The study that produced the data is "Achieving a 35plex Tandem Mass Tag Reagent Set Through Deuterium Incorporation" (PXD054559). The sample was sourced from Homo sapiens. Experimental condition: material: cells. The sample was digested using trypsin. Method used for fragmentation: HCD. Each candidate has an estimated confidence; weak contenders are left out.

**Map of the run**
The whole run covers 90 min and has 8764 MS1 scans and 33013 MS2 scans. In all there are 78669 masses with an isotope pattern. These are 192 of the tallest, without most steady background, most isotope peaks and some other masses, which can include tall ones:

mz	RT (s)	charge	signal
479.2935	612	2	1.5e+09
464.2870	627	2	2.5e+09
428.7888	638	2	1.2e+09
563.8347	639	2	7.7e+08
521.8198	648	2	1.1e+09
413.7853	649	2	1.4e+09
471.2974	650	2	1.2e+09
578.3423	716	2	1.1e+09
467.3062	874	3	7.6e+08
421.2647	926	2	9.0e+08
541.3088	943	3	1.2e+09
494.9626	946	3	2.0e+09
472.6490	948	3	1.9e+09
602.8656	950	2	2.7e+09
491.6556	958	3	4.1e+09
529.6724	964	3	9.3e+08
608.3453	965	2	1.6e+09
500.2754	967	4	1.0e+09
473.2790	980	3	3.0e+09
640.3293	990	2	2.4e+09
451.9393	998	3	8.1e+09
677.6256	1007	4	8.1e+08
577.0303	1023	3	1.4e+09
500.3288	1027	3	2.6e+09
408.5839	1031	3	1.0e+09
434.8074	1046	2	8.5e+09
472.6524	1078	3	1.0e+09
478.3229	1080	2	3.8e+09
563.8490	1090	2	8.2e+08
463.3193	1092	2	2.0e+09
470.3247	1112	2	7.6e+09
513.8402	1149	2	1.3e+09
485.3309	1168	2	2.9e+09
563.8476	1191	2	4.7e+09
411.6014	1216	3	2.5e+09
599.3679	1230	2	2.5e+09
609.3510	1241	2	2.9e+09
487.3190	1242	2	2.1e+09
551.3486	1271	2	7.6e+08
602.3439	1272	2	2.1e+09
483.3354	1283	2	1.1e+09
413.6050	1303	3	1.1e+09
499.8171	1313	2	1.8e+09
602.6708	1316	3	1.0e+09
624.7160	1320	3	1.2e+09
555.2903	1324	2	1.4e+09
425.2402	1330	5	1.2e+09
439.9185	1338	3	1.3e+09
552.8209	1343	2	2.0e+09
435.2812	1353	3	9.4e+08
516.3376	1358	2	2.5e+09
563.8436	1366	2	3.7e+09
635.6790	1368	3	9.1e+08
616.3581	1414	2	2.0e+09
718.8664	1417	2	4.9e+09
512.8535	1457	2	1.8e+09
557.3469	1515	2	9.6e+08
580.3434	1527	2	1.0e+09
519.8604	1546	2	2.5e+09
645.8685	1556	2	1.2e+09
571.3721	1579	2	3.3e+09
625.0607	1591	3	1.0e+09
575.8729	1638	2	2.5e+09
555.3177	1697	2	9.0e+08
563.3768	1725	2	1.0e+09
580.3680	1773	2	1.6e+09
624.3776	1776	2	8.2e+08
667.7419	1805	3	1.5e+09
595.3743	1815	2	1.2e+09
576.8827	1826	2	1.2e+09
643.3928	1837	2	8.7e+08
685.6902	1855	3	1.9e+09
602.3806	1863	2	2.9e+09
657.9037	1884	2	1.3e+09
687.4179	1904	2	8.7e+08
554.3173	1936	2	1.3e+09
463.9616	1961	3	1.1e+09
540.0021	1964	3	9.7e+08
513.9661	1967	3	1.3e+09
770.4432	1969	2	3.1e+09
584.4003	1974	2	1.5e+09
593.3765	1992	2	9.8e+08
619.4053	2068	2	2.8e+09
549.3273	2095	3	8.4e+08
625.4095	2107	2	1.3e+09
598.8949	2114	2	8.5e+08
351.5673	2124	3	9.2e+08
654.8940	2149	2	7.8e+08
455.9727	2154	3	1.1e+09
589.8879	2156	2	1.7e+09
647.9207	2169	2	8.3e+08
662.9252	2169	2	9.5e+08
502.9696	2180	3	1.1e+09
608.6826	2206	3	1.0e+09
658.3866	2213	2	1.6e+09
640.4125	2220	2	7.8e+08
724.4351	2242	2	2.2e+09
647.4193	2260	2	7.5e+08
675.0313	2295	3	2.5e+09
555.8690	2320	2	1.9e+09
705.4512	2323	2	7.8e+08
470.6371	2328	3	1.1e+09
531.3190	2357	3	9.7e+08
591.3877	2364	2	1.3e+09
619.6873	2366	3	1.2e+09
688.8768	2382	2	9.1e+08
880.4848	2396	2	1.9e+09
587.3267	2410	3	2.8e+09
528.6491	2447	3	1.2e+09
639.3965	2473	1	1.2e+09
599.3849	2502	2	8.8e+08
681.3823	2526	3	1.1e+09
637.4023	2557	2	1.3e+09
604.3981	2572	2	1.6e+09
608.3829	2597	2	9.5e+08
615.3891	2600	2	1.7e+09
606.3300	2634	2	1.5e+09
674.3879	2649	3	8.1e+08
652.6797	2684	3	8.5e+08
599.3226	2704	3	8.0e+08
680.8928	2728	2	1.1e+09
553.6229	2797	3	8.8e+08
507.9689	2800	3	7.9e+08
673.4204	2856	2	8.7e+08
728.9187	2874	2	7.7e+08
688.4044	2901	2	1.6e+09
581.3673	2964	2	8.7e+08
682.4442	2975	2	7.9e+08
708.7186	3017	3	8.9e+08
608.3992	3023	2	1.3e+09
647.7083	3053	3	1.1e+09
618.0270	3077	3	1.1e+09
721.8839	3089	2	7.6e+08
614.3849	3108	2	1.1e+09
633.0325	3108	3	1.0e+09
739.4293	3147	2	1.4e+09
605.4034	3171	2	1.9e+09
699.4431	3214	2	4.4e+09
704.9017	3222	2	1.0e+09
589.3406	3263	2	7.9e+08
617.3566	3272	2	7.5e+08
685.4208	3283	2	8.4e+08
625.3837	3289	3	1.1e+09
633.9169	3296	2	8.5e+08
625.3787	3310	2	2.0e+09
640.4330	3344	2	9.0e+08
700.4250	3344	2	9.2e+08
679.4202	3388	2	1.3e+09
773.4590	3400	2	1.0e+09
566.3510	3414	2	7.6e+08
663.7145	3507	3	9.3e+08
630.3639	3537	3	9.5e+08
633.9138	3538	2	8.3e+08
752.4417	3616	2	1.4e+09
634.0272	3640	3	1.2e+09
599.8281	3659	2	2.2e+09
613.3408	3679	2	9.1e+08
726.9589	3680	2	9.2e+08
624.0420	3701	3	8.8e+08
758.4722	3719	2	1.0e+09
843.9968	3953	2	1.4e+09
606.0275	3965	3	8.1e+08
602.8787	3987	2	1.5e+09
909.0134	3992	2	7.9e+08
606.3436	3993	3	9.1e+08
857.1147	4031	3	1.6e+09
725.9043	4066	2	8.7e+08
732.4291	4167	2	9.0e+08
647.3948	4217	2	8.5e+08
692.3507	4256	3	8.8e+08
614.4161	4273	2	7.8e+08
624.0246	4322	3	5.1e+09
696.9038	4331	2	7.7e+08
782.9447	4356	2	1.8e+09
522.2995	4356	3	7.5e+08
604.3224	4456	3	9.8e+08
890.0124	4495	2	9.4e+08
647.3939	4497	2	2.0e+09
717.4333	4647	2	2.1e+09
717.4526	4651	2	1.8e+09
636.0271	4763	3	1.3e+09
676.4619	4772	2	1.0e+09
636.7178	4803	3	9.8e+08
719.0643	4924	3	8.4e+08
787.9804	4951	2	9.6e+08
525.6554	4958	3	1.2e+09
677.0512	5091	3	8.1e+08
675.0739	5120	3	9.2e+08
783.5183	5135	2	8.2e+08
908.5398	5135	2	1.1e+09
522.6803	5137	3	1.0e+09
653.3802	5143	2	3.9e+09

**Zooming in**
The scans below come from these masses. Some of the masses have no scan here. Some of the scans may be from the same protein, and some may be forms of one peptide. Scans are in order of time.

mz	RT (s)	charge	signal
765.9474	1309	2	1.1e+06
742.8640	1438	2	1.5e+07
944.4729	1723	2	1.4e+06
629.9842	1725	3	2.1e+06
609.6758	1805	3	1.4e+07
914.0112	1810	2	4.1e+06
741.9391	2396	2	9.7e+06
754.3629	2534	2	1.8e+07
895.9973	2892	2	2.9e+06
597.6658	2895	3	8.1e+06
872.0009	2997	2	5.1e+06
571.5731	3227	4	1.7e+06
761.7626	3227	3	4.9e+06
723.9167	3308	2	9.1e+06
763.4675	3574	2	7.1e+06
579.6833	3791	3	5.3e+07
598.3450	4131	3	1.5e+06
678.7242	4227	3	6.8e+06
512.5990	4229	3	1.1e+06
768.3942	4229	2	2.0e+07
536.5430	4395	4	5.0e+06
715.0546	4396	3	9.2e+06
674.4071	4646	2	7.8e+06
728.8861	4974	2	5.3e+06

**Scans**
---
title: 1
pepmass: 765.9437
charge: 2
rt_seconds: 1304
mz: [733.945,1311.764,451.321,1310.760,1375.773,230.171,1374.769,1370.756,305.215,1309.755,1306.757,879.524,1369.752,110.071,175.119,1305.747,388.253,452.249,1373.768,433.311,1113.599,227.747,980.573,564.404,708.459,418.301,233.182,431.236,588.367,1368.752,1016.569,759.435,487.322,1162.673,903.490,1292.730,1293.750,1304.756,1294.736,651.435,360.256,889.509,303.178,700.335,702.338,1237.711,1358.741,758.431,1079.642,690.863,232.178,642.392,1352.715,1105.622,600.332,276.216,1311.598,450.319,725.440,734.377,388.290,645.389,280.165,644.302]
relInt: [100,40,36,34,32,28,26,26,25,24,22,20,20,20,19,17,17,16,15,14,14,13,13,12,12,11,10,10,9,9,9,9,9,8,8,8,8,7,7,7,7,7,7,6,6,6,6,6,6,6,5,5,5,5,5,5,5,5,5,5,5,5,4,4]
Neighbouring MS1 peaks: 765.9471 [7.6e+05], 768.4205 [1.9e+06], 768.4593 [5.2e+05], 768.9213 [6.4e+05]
Putative IDs:
- (tmtpro)-M(ox)VTGNGSLK(tmtpro) - strong
Peak annotations: 451.32 -> y1, 564.40 -> y2, 651.44 -> y3, 708.46 -> y4, 879.52 -> y6, 980.57 -> y7, 1079.64 -> y8, 452.25 -> b1, 433.31 -> y1-18, 487.32 -> b2-64, 588.37 -> b3-64, 645.39 -> b4-64, 759.44 -> b5-64, 903.49 -> b7-64, 1016.57 -> b8-64, 733.95 -> prec-64^2, 305.22 -> intact tag

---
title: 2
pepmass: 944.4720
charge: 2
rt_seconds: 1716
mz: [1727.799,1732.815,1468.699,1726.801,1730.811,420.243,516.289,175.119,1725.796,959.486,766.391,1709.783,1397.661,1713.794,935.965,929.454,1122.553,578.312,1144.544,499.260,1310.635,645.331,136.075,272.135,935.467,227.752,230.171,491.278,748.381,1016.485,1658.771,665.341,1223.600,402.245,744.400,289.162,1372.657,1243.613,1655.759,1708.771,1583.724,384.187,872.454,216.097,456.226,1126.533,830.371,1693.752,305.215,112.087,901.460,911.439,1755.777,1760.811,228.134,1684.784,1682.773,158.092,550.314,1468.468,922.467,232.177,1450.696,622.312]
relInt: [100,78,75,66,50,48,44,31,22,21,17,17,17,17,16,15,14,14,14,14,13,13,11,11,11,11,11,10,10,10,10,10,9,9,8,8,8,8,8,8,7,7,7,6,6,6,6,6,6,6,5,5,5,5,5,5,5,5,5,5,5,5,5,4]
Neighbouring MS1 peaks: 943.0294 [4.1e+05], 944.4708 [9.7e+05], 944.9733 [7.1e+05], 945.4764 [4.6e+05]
Putative IDs:
- (tmtpro)-DASSTYSQVENLNR - very strong
Peak annotations: 175.12 -> y1, 289.16 -> y2, 402.25 -> y3, 516.29 -> y4, 645.33 -> y5, 744.40 -> y6, 872.45 -> y7, 959.49 -> y8, 1122.55 -> y9, 1223.60 -> y10, 1310.64 -> y11, 1397.66 -> y12, 1468.70 -> y13, 420.24 -> b1, 491.28 -> b2, 578.31 -> b3, 665.34 -> b4, 766.39 -> b5, 929.45 -> b6, 1016.49 -> b7, 1144.54 -> b8, 1243.61 -> b9, 1372.66 -> b10, 158.09 -> y1-17, 272.14 -> y2-17, 499.26 -> y4-17, 1450.70 -> y13-18, 748.38 -> b5-18, 911.44 -> b6-18, 1126.53 -> b8-18, 550.31 -> a3, 901.46 -> a6, 935.47 -> prec-18^2, 935.97 -> prec-17^2, 216.10 -> internal-SQ, 228.13 -> internal-QV, 112.09 -> imm. R-17, 136.08 -> imm. Y, 305.22 -> intact tag

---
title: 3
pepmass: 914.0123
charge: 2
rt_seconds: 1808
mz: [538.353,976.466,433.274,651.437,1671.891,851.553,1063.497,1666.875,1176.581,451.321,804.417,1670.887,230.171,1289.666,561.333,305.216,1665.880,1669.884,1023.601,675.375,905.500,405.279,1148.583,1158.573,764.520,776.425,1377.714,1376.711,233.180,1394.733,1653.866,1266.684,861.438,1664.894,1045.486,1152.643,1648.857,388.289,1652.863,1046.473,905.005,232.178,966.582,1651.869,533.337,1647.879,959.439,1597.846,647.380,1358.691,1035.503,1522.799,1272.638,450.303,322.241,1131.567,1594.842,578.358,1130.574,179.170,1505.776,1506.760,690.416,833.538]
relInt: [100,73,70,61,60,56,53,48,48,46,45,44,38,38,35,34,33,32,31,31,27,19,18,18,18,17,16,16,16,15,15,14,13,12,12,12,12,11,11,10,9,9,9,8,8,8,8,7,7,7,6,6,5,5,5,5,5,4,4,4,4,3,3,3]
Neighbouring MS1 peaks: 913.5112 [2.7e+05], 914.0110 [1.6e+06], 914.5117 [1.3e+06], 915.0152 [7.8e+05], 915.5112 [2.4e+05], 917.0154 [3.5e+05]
Putative IDs:
- (tmtpro)-QQNEGDSIISK(tmtpro) - very strong
Peak annotations: 451.32 -> y1, 538.35 -> y2, 651.44 -> y3, 764.52 -> y4, 851.55 -> y5, 966.58 -> y6, 1023.60 -> y7, 1152.64 -> y8, 1266.68 -> y9, 1394.73 -> y10, 433.27 -> b1, 561.33 -> b2, 675.38 -> b3, 804.42 -> b4, 861.44 -> b5, 976.47 -> b6, 1063.50 -> b7, 1176.58 -> b8, 1289.67 -> b9, 1376.71 -> b10, 833.54 -> y5-18, 1377.71 -> y10-17, 959.44 -> b6-17, 1045.49 -> b7-18, 1046.47 -> b7-17, 1158.57 -> b8-18, 1272.64 -> b9-17, 1358.69 -> b10-18, 405.28 -> a1, 533.34 -> a2, 647.38 -> a3, 776.43 -> a4, 1035.50 -> a7, 1148.58 -> a8, 905.01 -> prec-18^2, 905.50 -> prec-17^2, 305.22 -> intact tag

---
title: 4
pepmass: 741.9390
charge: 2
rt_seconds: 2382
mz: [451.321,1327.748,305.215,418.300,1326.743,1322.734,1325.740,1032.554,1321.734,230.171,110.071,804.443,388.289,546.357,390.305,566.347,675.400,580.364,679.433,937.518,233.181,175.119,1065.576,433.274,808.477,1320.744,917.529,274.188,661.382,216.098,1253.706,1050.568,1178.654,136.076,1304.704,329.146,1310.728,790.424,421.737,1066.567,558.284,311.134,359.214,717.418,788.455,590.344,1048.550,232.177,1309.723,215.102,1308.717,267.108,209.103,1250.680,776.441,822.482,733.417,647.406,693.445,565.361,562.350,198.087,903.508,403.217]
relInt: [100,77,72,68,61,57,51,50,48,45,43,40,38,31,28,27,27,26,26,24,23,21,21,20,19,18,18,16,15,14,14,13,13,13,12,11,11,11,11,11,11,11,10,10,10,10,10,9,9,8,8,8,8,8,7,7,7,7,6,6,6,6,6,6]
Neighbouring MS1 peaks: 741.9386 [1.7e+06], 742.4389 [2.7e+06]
Putative IDs:
- (tmtpro)-LQEELDK(tmtpro) - weak
- (tmtpro)-LQEEIDK(tmtpro) - very weak
- (tmtpro)-IQEELDK(tmtpro) - very weak
These differ only by I and L, which have the same mass.
Peak annotations for the leading candidate: 451.32 -> y1, 566.35 -> y2, 679.43 -> y3, 808.48 -> y4, 937.52 -> y5, 1065.58 -> y6, 418.30 -> b1, 546.36 -> b2, 675.40 -> b3, 804.44 -> b4, 917.53 -> b5, 1032.55 -> b6, 1048.55 -> y6-17, 390.31 -> a1, 647.41 -> a3, 305.22 -> intact tag

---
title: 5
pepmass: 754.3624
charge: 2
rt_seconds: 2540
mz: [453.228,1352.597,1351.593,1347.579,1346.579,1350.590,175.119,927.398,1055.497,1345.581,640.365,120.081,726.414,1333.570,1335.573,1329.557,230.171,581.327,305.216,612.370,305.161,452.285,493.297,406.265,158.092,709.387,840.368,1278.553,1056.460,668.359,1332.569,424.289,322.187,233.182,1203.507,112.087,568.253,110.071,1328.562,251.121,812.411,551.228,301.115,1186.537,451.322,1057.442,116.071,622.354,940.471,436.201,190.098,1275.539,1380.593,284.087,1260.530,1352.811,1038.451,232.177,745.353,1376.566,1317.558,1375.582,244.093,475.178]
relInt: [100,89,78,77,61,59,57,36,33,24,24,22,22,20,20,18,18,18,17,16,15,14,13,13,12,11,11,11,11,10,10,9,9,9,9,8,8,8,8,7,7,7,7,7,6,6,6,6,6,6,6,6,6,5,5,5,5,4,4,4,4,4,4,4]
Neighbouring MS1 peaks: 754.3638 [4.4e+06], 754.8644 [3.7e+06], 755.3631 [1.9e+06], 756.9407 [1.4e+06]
Putative IDs:
- (tmtpro)-FESSGQDMFR - very strong
Peak annotations: 175.12 -> y1, 322.19 -> y2, 453.23 -> y3, 568.25 -> y4, 840.37 -> y7, 927.40 -> y8, 452.29 -> b1, 581.33 -> b2, 668.36 -> b3, 812.41 -> b5, 940.47 -> b6, 1055.50 -> b7, 1186.54 -> b8, 158.09 -> y1-17, 305.16 -> y2-17, 436.20 -> y3-17, 551.23 -> y4-17, 424.29 -> a1, 640.37 -> a3, 745.35 -> prec-18^2, 301.12 -> internal-GQD, 112.09 -> imm. R-17, 120.08 -> imm. F, 305.22 -> intact tag

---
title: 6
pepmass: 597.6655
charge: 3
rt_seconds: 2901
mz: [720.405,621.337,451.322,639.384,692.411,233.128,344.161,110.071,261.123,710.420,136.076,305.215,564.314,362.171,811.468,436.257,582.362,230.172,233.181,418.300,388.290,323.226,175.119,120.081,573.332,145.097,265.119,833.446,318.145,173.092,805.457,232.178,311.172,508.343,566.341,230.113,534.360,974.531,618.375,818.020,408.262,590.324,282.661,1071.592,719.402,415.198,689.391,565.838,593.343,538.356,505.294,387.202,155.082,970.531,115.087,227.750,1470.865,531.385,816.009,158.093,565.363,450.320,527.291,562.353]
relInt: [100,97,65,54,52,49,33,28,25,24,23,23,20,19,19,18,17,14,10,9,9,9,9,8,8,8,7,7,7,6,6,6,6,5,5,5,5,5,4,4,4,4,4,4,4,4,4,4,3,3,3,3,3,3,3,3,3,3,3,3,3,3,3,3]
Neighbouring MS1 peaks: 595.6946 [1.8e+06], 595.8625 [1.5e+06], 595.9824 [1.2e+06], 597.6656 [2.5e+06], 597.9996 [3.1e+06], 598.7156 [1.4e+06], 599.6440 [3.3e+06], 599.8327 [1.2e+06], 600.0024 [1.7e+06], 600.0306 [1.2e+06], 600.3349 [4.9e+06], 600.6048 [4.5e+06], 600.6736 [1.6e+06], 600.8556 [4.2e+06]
Putative IDs:
- (tmtpro)-MQGVPYTAGMK(tmtpro) - very strong
Peak annotations: 451.32 -> y1, 582.36 -> y2, 639.38 -> y3, 710.42 -> y4, 811.47 -> y5, 974.53 -> y6, 1071.59 -> y7, 436.26 -> b1, 564.31 -> b2, 621.34 -> b3, 720.41 -> b4, 692.41 -> y4-18, 527.29 -> y7-18^2, 408.26 -> a1, 593.34 -> a3, 145.10 -> internal-TA-28, 155.08 -> internal-TA-18, 173.09 -> internal-TA, 230.11 -> internal-TAG, 233.13 -> internal-PY-28, 261.12 -> internal-PY, 265.12 -> internal-YT, 344.16 -> internal-PYT-18, 362.17 -> internal-PYT, 136.08 -> imm. Y, 305.22 -> intact tag

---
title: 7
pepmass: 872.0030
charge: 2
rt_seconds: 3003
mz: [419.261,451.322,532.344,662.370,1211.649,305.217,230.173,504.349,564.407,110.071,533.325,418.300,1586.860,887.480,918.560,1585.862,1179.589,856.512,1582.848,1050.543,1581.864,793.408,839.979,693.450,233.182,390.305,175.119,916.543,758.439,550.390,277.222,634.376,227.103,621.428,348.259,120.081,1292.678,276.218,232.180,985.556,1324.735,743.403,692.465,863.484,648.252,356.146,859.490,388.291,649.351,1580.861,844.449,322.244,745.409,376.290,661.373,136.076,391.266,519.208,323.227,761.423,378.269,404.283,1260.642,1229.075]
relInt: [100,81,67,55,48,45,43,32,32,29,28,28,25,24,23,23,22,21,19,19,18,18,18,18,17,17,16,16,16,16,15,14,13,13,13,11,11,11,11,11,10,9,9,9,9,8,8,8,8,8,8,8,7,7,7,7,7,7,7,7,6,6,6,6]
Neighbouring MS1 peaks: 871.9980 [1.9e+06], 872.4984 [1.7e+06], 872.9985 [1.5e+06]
Putative IDs:
- (tmtpro)-NLPEEYELK(tmtpro) - strong
Peak annotations: 451.32 -> y1, 564.41 -> y2, 693.45 -> y3, 856.51 -> y4, 985.56 -> y5, 1211.65 -> y7, 1324.74 -> y8, 419.26 -> b1, 532.34 -> b2, 758.44 -> b4, 887.48 -> b5, 1050.54 -> b6, 1179.59 -> b7, 1292.68 -> b8, 391.27 -> a1, 504.35 -> a2, 859.49 -> a5, 863.48 -> prec-17^2, 227.10 -> internal-PE, 356.15 -> internal-PEE, 519.21 -> internal-PEEY, 648.25 -> internal-PEEYE, 136.08 -> imm. Y, 305.22 -> intact tag

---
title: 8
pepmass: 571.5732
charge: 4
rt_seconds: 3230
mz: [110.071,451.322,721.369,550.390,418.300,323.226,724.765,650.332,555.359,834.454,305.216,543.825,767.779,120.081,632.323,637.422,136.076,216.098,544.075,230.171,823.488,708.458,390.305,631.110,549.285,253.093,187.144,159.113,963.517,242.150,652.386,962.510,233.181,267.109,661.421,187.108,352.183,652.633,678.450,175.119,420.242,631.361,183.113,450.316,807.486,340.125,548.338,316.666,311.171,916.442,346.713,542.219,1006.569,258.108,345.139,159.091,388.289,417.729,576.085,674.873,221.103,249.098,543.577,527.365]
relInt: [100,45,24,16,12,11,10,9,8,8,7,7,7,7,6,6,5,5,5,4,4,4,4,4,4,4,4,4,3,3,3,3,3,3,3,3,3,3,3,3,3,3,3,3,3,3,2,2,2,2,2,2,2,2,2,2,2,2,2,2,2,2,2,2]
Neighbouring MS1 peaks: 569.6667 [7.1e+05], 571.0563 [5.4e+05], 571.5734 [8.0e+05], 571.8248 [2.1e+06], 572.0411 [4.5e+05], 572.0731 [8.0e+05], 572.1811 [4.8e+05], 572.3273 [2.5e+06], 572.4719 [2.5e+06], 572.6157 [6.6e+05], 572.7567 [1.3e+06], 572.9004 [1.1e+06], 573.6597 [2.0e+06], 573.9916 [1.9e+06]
Putative IDs:
- (tmtpro)-DETALQLSVSQEQVK(tmtpro) - very strong
Peak annotations: 451.32 -> y1, 550.39 -> y2, 678.45 -> y3, 807.49 -> y4, 420.24 -> b1, 549.29 -> b2, 650.33 -> b3, 721.37 -> b4, 834.45 -> b5, 962.51 -> b6, 661.42 -> y3-17, 652.39 -> y9-18^2, 632.32 -> b3-18, 345.14 -> internal-SQE, 305.22 -> intact tag, 963.52 -> b6+i

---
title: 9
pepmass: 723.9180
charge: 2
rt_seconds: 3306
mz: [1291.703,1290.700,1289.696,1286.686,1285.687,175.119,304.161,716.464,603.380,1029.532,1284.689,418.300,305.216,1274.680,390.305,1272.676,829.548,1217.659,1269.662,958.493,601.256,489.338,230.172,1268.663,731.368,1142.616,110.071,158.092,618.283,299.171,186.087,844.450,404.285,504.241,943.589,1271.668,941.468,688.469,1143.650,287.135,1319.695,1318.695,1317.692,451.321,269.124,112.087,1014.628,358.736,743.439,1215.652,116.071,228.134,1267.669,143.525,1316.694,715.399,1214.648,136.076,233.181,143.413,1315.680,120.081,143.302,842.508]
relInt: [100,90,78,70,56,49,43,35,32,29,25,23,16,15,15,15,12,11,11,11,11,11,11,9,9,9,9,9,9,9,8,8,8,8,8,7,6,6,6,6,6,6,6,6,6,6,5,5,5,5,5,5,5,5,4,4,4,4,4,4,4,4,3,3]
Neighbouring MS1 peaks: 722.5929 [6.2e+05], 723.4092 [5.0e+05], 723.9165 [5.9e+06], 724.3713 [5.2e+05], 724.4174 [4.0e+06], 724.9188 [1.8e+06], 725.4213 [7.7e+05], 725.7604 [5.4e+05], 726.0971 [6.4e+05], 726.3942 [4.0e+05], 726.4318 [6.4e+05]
Putative IDs:
- (tmtpro)-LANLINAEER - very strong
Peak annotations: 175.12 -> y1, 304.16 -> y2, 504.24 -> y4, 618.28 -> y5, 731.37 -> y6, 844.45 -> y7, 958.49 -> y8, 1029.53 -> y9, 418.30 -> b1, 489.34 -> b2, 603.38 -> b3, 716.46 -> b4, 829.55 -> b5, 943.59 -> b6, 1014.63 -> b7, 158.09 -> y1-17, 287.14 -> y2-17, 601.26 -> y5-17, 941.47 -> y8-17, 390.31 -> a1, 688.47 -> a4, 715.40 -> prec-17^2, 299.17 -> internal-ANL, 112.09 -> imm. R-17, 305.22 -> intact tag

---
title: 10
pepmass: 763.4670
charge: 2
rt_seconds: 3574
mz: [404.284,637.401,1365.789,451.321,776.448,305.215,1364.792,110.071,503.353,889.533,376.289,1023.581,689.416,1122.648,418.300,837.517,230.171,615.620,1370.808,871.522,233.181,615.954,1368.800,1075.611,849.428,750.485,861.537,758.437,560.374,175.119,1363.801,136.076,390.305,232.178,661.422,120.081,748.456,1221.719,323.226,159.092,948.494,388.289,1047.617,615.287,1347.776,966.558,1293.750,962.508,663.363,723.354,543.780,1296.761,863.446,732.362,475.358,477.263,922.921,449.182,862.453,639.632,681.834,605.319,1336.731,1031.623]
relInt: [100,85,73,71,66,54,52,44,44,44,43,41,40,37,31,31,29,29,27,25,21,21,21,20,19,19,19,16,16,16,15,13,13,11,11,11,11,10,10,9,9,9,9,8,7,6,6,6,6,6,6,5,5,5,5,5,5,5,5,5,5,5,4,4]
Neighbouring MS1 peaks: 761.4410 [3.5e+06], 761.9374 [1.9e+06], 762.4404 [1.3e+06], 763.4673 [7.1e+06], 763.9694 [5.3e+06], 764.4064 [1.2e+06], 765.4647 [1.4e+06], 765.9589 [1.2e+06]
Putative IDs:
- (tmtpro)-VVGESIWK(tmtpro) - very strong
Peak annotations: 451.32 -> y1, 637.40 -> y2, 750.49 -> y3, 837.52 -> y4, 966.56 -> y5, 1023.58 -> y6, 1122.65 -> y7, 404.28 -> b1, 503.35 -> b2, 560.37 -> b3, 689.42 -> b4, 776.45 -> b5, 889.53 -> b6, 1075.61 -> b7, 758.44 -> b5-18, 871.52 -> b6-18, 376.29 -> a1, 475.36 -> a2, 661.42 -> a4, 748.46 -> a5, 861.54 -> a6, 1047.62 -> a7, 159.09 -> imm. W, 305.22 -> intact tag

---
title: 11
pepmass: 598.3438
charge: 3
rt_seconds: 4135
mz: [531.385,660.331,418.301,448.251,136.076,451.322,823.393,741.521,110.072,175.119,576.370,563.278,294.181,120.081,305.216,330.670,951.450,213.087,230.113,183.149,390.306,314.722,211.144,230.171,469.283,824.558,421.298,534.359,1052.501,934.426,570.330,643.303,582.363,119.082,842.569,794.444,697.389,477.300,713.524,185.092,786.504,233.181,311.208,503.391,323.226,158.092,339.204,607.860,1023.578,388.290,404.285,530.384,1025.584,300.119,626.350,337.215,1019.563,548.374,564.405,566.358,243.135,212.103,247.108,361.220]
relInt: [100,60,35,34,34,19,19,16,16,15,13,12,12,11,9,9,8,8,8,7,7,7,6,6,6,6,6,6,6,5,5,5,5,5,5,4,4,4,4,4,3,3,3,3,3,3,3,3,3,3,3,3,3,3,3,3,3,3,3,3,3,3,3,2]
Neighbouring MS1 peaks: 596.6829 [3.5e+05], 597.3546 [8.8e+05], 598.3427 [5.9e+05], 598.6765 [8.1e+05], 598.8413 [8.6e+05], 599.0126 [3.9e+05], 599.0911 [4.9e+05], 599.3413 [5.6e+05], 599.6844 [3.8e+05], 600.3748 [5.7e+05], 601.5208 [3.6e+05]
Putative IDs:
- (tmtpro)-LLPLTQYPDSSVR - very strong
Peak annotations: 175.12 -> y1, 361.22 -> y3, 448.25 -> y4, 563.28 -> y5, 660.33 -> y6, 330.67 -> y6^2, 823.39 -> y7, 951.45 -> y8, 1052.50 -> y9, 418.30 -> b1, 531.39 -> b2, 741.52 -> b4, 842.57 -> b5, 158.09 -> y1-17, 643.30 -> y6-17, 934.43 -> y8-17, 824.56 -> b5-18, 390.31 -> a1, 503.39 -> a2, 713.52 -> a4, 183.15 -> internal-LP-28, 185.09 -> internal-PD-28, 211.14 -> internal-LP, 212.10 -> internal-TQ-18, 213.09 -> internal-PD, 230.11 -> internal-TQ, 300.12 -> internal-PDS, 136.08 -> imm. Y, 305.22 -> intact tag

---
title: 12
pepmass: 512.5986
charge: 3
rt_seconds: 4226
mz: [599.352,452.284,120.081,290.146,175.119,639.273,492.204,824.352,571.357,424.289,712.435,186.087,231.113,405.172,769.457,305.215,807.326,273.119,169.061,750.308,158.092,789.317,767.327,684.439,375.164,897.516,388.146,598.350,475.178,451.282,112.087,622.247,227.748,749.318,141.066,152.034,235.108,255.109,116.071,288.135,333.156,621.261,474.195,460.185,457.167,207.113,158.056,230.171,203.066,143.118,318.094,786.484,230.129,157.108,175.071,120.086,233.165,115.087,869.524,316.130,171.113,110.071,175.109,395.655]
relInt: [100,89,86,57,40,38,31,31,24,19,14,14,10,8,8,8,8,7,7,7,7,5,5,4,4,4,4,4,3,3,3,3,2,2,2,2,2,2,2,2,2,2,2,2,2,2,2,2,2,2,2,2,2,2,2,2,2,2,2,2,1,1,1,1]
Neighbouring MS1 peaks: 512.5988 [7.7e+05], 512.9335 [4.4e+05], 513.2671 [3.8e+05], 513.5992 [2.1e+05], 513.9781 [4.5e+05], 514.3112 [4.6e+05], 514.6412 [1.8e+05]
Putative IDs:
- (tmtpro)-FFIGQFSDDR - very strong
Peak annotations: 175.12 -> y1, 290.15 -> y2, 405.17 -> y3, 492.20 -> y4, 639.27 -> y5, 767.33 -> y6, 824.35 -> y7, 452.28 -> b1, 599.35 -> b2, 712.44 -> b3, 769.46 -> b4, 897.52 -> b5, 157.11 -> y1-18, 158.09 -> y1-17, 273.12 -> y2-17, 388.15 -> y3-17, 474.20 -> y4-18, 475.18 -> y4-17, 621.26 -> y5-18, 622.25 -> y5-17, 749.32 -> y6-18, 750.31 -> y6-17, 375.16 -> y6-18^2, 807.33 -> y7-17, 424.29 -> a1, 571.36 -> a2, 684.44 -> a3, 869.52 -> a5, 143.12 -> internal-IG-28, 171.11 -> internal-IG, 175.07 -> internal-SD-28, 186.09 -> internal-GQ, 203.07 -> internal-SD, 207.11 -> internal-FS-28, 235.11 -> internal-FS, 318.09 -> internal-SDD, 333.16 -> internal-GQF, 112.09 -> imm. R-17, 120.08 -> imm. F, 305.22 -> intact tag

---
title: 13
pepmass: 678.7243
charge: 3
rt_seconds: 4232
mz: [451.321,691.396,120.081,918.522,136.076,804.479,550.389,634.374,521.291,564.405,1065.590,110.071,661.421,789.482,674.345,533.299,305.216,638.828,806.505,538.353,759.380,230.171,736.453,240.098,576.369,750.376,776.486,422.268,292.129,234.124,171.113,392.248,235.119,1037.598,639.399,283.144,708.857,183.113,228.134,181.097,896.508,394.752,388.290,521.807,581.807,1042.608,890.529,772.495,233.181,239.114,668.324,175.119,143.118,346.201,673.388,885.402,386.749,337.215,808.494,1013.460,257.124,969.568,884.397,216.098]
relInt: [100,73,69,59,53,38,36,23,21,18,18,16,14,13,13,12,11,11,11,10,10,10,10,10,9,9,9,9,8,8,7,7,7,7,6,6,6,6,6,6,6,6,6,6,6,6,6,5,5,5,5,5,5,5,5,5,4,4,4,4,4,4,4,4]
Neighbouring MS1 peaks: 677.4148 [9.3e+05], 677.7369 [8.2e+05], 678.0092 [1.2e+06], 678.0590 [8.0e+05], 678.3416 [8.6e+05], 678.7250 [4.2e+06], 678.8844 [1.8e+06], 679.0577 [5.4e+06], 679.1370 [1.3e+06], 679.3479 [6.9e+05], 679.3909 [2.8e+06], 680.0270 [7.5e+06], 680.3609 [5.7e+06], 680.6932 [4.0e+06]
Putative IDs:
- (tmtpro)-SELGLNFYQQVK(tmtpro) - very strong
Peak annotations: 451.32 -> y1, 550.39 -> y2, 806.51 -> y4, 969.57 -> y5, 392.25 -> b1, 521.29 -> b2, 634.37 -> b3, 691.40 -> b4, 804.48 -> b5, 918.52 -> b6, 1065.59 -> b7, 661.42 -> y3-17, 789.48 -> y4-17, 673.39 -> b4-18, 776.49 -> a5, 890.53 -> a6, 1037.60 -> a7, 143.12 -> internal-LG-28, 171.11 -> internal-LG, 228.13 -> internal-LN, 257.12 -> internal-QQ, 292.13 -> internal-YQ, 120.08 -> imm. F, 136.08 -> imm. Y, 305.22 -> intact tag

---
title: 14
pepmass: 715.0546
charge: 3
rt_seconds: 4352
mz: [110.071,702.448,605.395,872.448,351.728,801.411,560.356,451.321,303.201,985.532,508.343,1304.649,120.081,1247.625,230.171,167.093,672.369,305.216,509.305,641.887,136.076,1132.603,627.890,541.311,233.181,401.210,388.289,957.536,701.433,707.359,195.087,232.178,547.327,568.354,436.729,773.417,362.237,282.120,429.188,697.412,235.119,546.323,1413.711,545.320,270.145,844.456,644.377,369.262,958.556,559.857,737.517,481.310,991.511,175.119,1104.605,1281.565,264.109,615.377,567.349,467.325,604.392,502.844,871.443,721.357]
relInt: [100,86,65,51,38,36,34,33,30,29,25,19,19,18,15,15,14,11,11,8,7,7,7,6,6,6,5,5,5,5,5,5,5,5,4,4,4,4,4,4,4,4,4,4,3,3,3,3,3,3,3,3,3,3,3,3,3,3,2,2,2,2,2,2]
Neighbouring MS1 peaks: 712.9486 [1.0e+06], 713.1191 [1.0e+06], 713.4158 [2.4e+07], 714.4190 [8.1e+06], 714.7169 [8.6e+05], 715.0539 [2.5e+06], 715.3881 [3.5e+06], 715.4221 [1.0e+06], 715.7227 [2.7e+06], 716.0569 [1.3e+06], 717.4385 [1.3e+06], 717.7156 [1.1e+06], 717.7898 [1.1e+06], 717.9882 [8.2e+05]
Putative IDs:
- (tmtpro)-GFYEALFDGHPPGK(tmtpro) - very strong
Peak annotations: 451.32 -> y1, 508.34 -> y2, 605.40 -> y3, 303.20 -> y3^2, 702.45 -> y4, 351.73 -> y4^2, 362.24 -> b1, 509.31 -> b2, 672.37 -> b3, 801.41 -> b4, 872.45 -> b5, 985.53 -> b6, 1132.60 -> b7, 1247.63 -> b8, 1304.65 -> b9, 721.36 -> b10^2, 481.31 -> a2, 644.38 -> a3, 773.42 -> a4, 844.46 -> a5, 957.54 -> a6, 1104.61 -> a7, 167.09 -> internal-GH-28, 195.09 -> internal-GH, 235.12 -> internal-HP, 110.07 -> imm. H, 120.08 -> imm. F, 136.08 -> imm. Y, 305.22 -> intact tag

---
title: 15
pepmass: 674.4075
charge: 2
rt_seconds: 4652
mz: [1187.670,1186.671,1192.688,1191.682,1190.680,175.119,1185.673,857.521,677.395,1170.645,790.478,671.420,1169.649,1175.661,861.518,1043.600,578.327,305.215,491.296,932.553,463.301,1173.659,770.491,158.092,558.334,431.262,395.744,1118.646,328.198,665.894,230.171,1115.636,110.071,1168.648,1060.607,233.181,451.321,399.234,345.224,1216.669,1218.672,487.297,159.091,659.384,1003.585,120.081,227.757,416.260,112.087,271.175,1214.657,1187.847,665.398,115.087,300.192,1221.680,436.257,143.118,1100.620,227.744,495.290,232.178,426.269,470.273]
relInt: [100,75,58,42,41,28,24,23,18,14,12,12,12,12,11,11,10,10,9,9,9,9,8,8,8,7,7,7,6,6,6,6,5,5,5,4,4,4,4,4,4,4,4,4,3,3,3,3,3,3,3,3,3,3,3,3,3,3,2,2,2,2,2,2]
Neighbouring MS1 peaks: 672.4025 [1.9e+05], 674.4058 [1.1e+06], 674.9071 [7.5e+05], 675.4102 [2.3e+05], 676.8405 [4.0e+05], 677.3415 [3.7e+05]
Putative IDs:
- (tmtpro)-WSVLAAAGLR - very strong
Peak annotations: 175.12 -> y1, 345.22 -> y3, 416.26 -> y4, 487.30 -> y5, 558.33 -> y6, 671.42 -> y7, 770.49 -> y8, 857.52 -> y9, 491.30 -> b1, 578.33 -> b2, 677.40 -> b3, 790.48 -> b4, 861.52 -> b5, 932.55 -> b6, 1003.59 -> b7, 1060.61 -> b8, 158.09 -> y1-17, 271.18 -> y2-17, 328.20 -> y3-17, 399.23 -> y4-17, 470.27 -> y5-17, 659.38 -> b3-18, 463.30 -> a1, 665.40 -> prec-18^2, 665.89 -> prec-17^2, 300.19 -> internal-SVL, 112.09 -> imm. R-17, 159.09 -> imm. W, 305.22 -> intact tag

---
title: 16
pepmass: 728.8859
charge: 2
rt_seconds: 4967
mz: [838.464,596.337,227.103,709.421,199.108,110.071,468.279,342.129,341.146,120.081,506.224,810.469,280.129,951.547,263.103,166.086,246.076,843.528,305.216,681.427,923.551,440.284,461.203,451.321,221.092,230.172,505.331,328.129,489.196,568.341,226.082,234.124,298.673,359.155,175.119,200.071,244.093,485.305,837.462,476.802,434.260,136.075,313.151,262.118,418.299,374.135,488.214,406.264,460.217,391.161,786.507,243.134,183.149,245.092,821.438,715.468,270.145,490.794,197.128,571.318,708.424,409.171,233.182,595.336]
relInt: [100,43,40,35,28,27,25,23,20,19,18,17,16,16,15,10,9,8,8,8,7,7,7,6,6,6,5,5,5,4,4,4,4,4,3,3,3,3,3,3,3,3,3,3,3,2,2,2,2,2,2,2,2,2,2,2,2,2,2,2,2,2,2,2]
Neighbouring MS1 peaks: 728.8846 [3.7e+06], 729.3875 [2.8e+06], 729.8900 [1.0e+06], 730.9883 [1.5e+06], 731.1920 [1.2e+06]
Putative IDs:
- (tmtpro)-YQLEIPENF - very strong
Peak annotations: 166.09 -> y1, 280.13 -> y2, 409.17 -> y3, 506.22 -> y4, 468.28 -> b1, 596.34 -> b2, 709.42 -> b3, 838.46 -> b4, 951.55 -> b5, 262.12 -> y2-18, 263.10 -> y2-17, 391.16 -> y3-18, 488.21 -> y4-18, 489.20 -> y4-17, 821.44 -> b4-17, 440.28 -> a1, 568.34 -> a2, 681.43 -> a3, 810.47 -> a4, 923.55 -> a5, 199.11 -> internal-PE-28, 226.08 -> internal-EN-18, 227.10 -> internal-PE, 243.13 -> internal-LE, 244.09 -> internal-EN, 341.15 -> internal-PEN, 120.08 -> imm. F, 136.08 -> imm. Y, 305.22 -> intact tag

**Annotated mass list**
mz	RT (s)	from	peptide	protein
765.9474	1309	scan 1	(tmtpro)-M(ox)VTGNGSLK(tmtpro)	MSH6
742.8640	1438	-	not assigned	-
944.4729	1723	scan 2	(tmtpro)-DASSTYSQVENLNR	LRWD1
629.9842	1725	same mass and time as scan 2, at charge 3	(tmtpro)-DASSTYSQVENLNR	LRWD1
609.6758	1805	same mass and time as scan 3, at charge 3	(tmtpro)-QQNEGDSIISK(tmtpro)	TRIP11
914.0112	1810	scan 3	(tmtpro)-QQNEGDSIISK(tmtpro)	TRIP11
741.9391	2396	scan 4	(tmtpro)-LQEELDK(tmtpro) (I or L uncertain)	TRIP11 (or a close relative)
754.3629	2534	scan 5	(tmtpro)-FESSGQDMFR	TRIP11
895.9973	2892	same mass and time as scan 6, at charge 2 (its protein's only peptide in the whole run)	(tmtpro)-MQGVPYTAGMK(tmtpro)	ESRP2 (rests on one peptide)
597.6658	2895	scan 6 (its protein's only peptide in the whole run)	(tmtpro)-MQGVPYTAGMK(tmtpro)	ESRP2 (rests on one peptide)
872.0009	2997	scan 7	(tmtpro)-NLPEEYELK(tmtpro)	MSH6
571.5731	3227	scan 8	(tmtpro)-DETALQLSVSQEQVK(tmtpro)	TRIP11
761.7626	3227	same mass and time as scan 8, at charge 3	(tmtpro)-DETALQLSVSQEQVK(tmtpro)	TRIP11
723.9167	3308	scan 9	(tmtpro)-LANLINAEER	MSH6
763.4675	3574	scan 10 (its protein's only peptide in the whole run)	(tmtpro)-VVGESIWK(tmtpro)	SORL1 (rests on one peptide)
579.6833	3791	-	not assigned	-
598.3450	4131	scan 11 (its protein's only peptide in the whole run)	(tmtpro)-LLPLTQYPDSSVR	HGH1 (rests on one peptide)
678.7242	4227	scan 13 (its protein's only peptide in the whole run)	(tmtpro)-SELGLNFYQQVK(tmtpro)	ZNF277 (rests on one peptide)
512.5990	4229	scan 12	(tmtpro)-FFIGQFSDDR	MSH6
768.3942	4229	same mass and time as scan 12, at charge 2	(tmtpro)-FFIGQFSDDR	MSH6
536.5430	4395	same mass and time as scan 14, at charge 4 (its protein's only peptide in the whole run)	(tmtpro)-GFYEALFDGHPPGK(tmtpro)	EEF1D (rests on one peptide)
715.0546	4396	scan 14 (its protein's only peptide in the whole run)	(tmtpro)-GFYEALFDGHPPGK(tmtpro)	EEF1D (rests on one peptide)
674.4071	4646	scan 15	(tmtpro)-WSVLAAAGLR	LRWD1
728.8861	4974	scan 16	(tmtpro)-YQLEIPENF	MSH6

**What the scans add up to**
- Scans 1, 7, 9, 12 and 16: 5 peptides of DNA mismatch repair protein Msh6 (MSH6, P52701). These scans cover residues 303-311, 568-577, 977-985, 989-997 and 1015-1024 of its 1360 residues.
- Scans 2 and 15: 2 peptides of Leucine-rich repeat and WD repeat-containing protein 1 (LRWD1, Q9UFC0). These scans cover residues 126-139 and 362-371 of its 647 residues.
- Scans 3, 4, 5 and 8: 4 peptides of Thyroid receptor-interacting protein 11 (TRIP11, Q15643). These scans cover residues 521-531, 827-833, 1147-1156 and 1653-1667 of its 1979 residues. 1 of the peptides could also come from a close relative.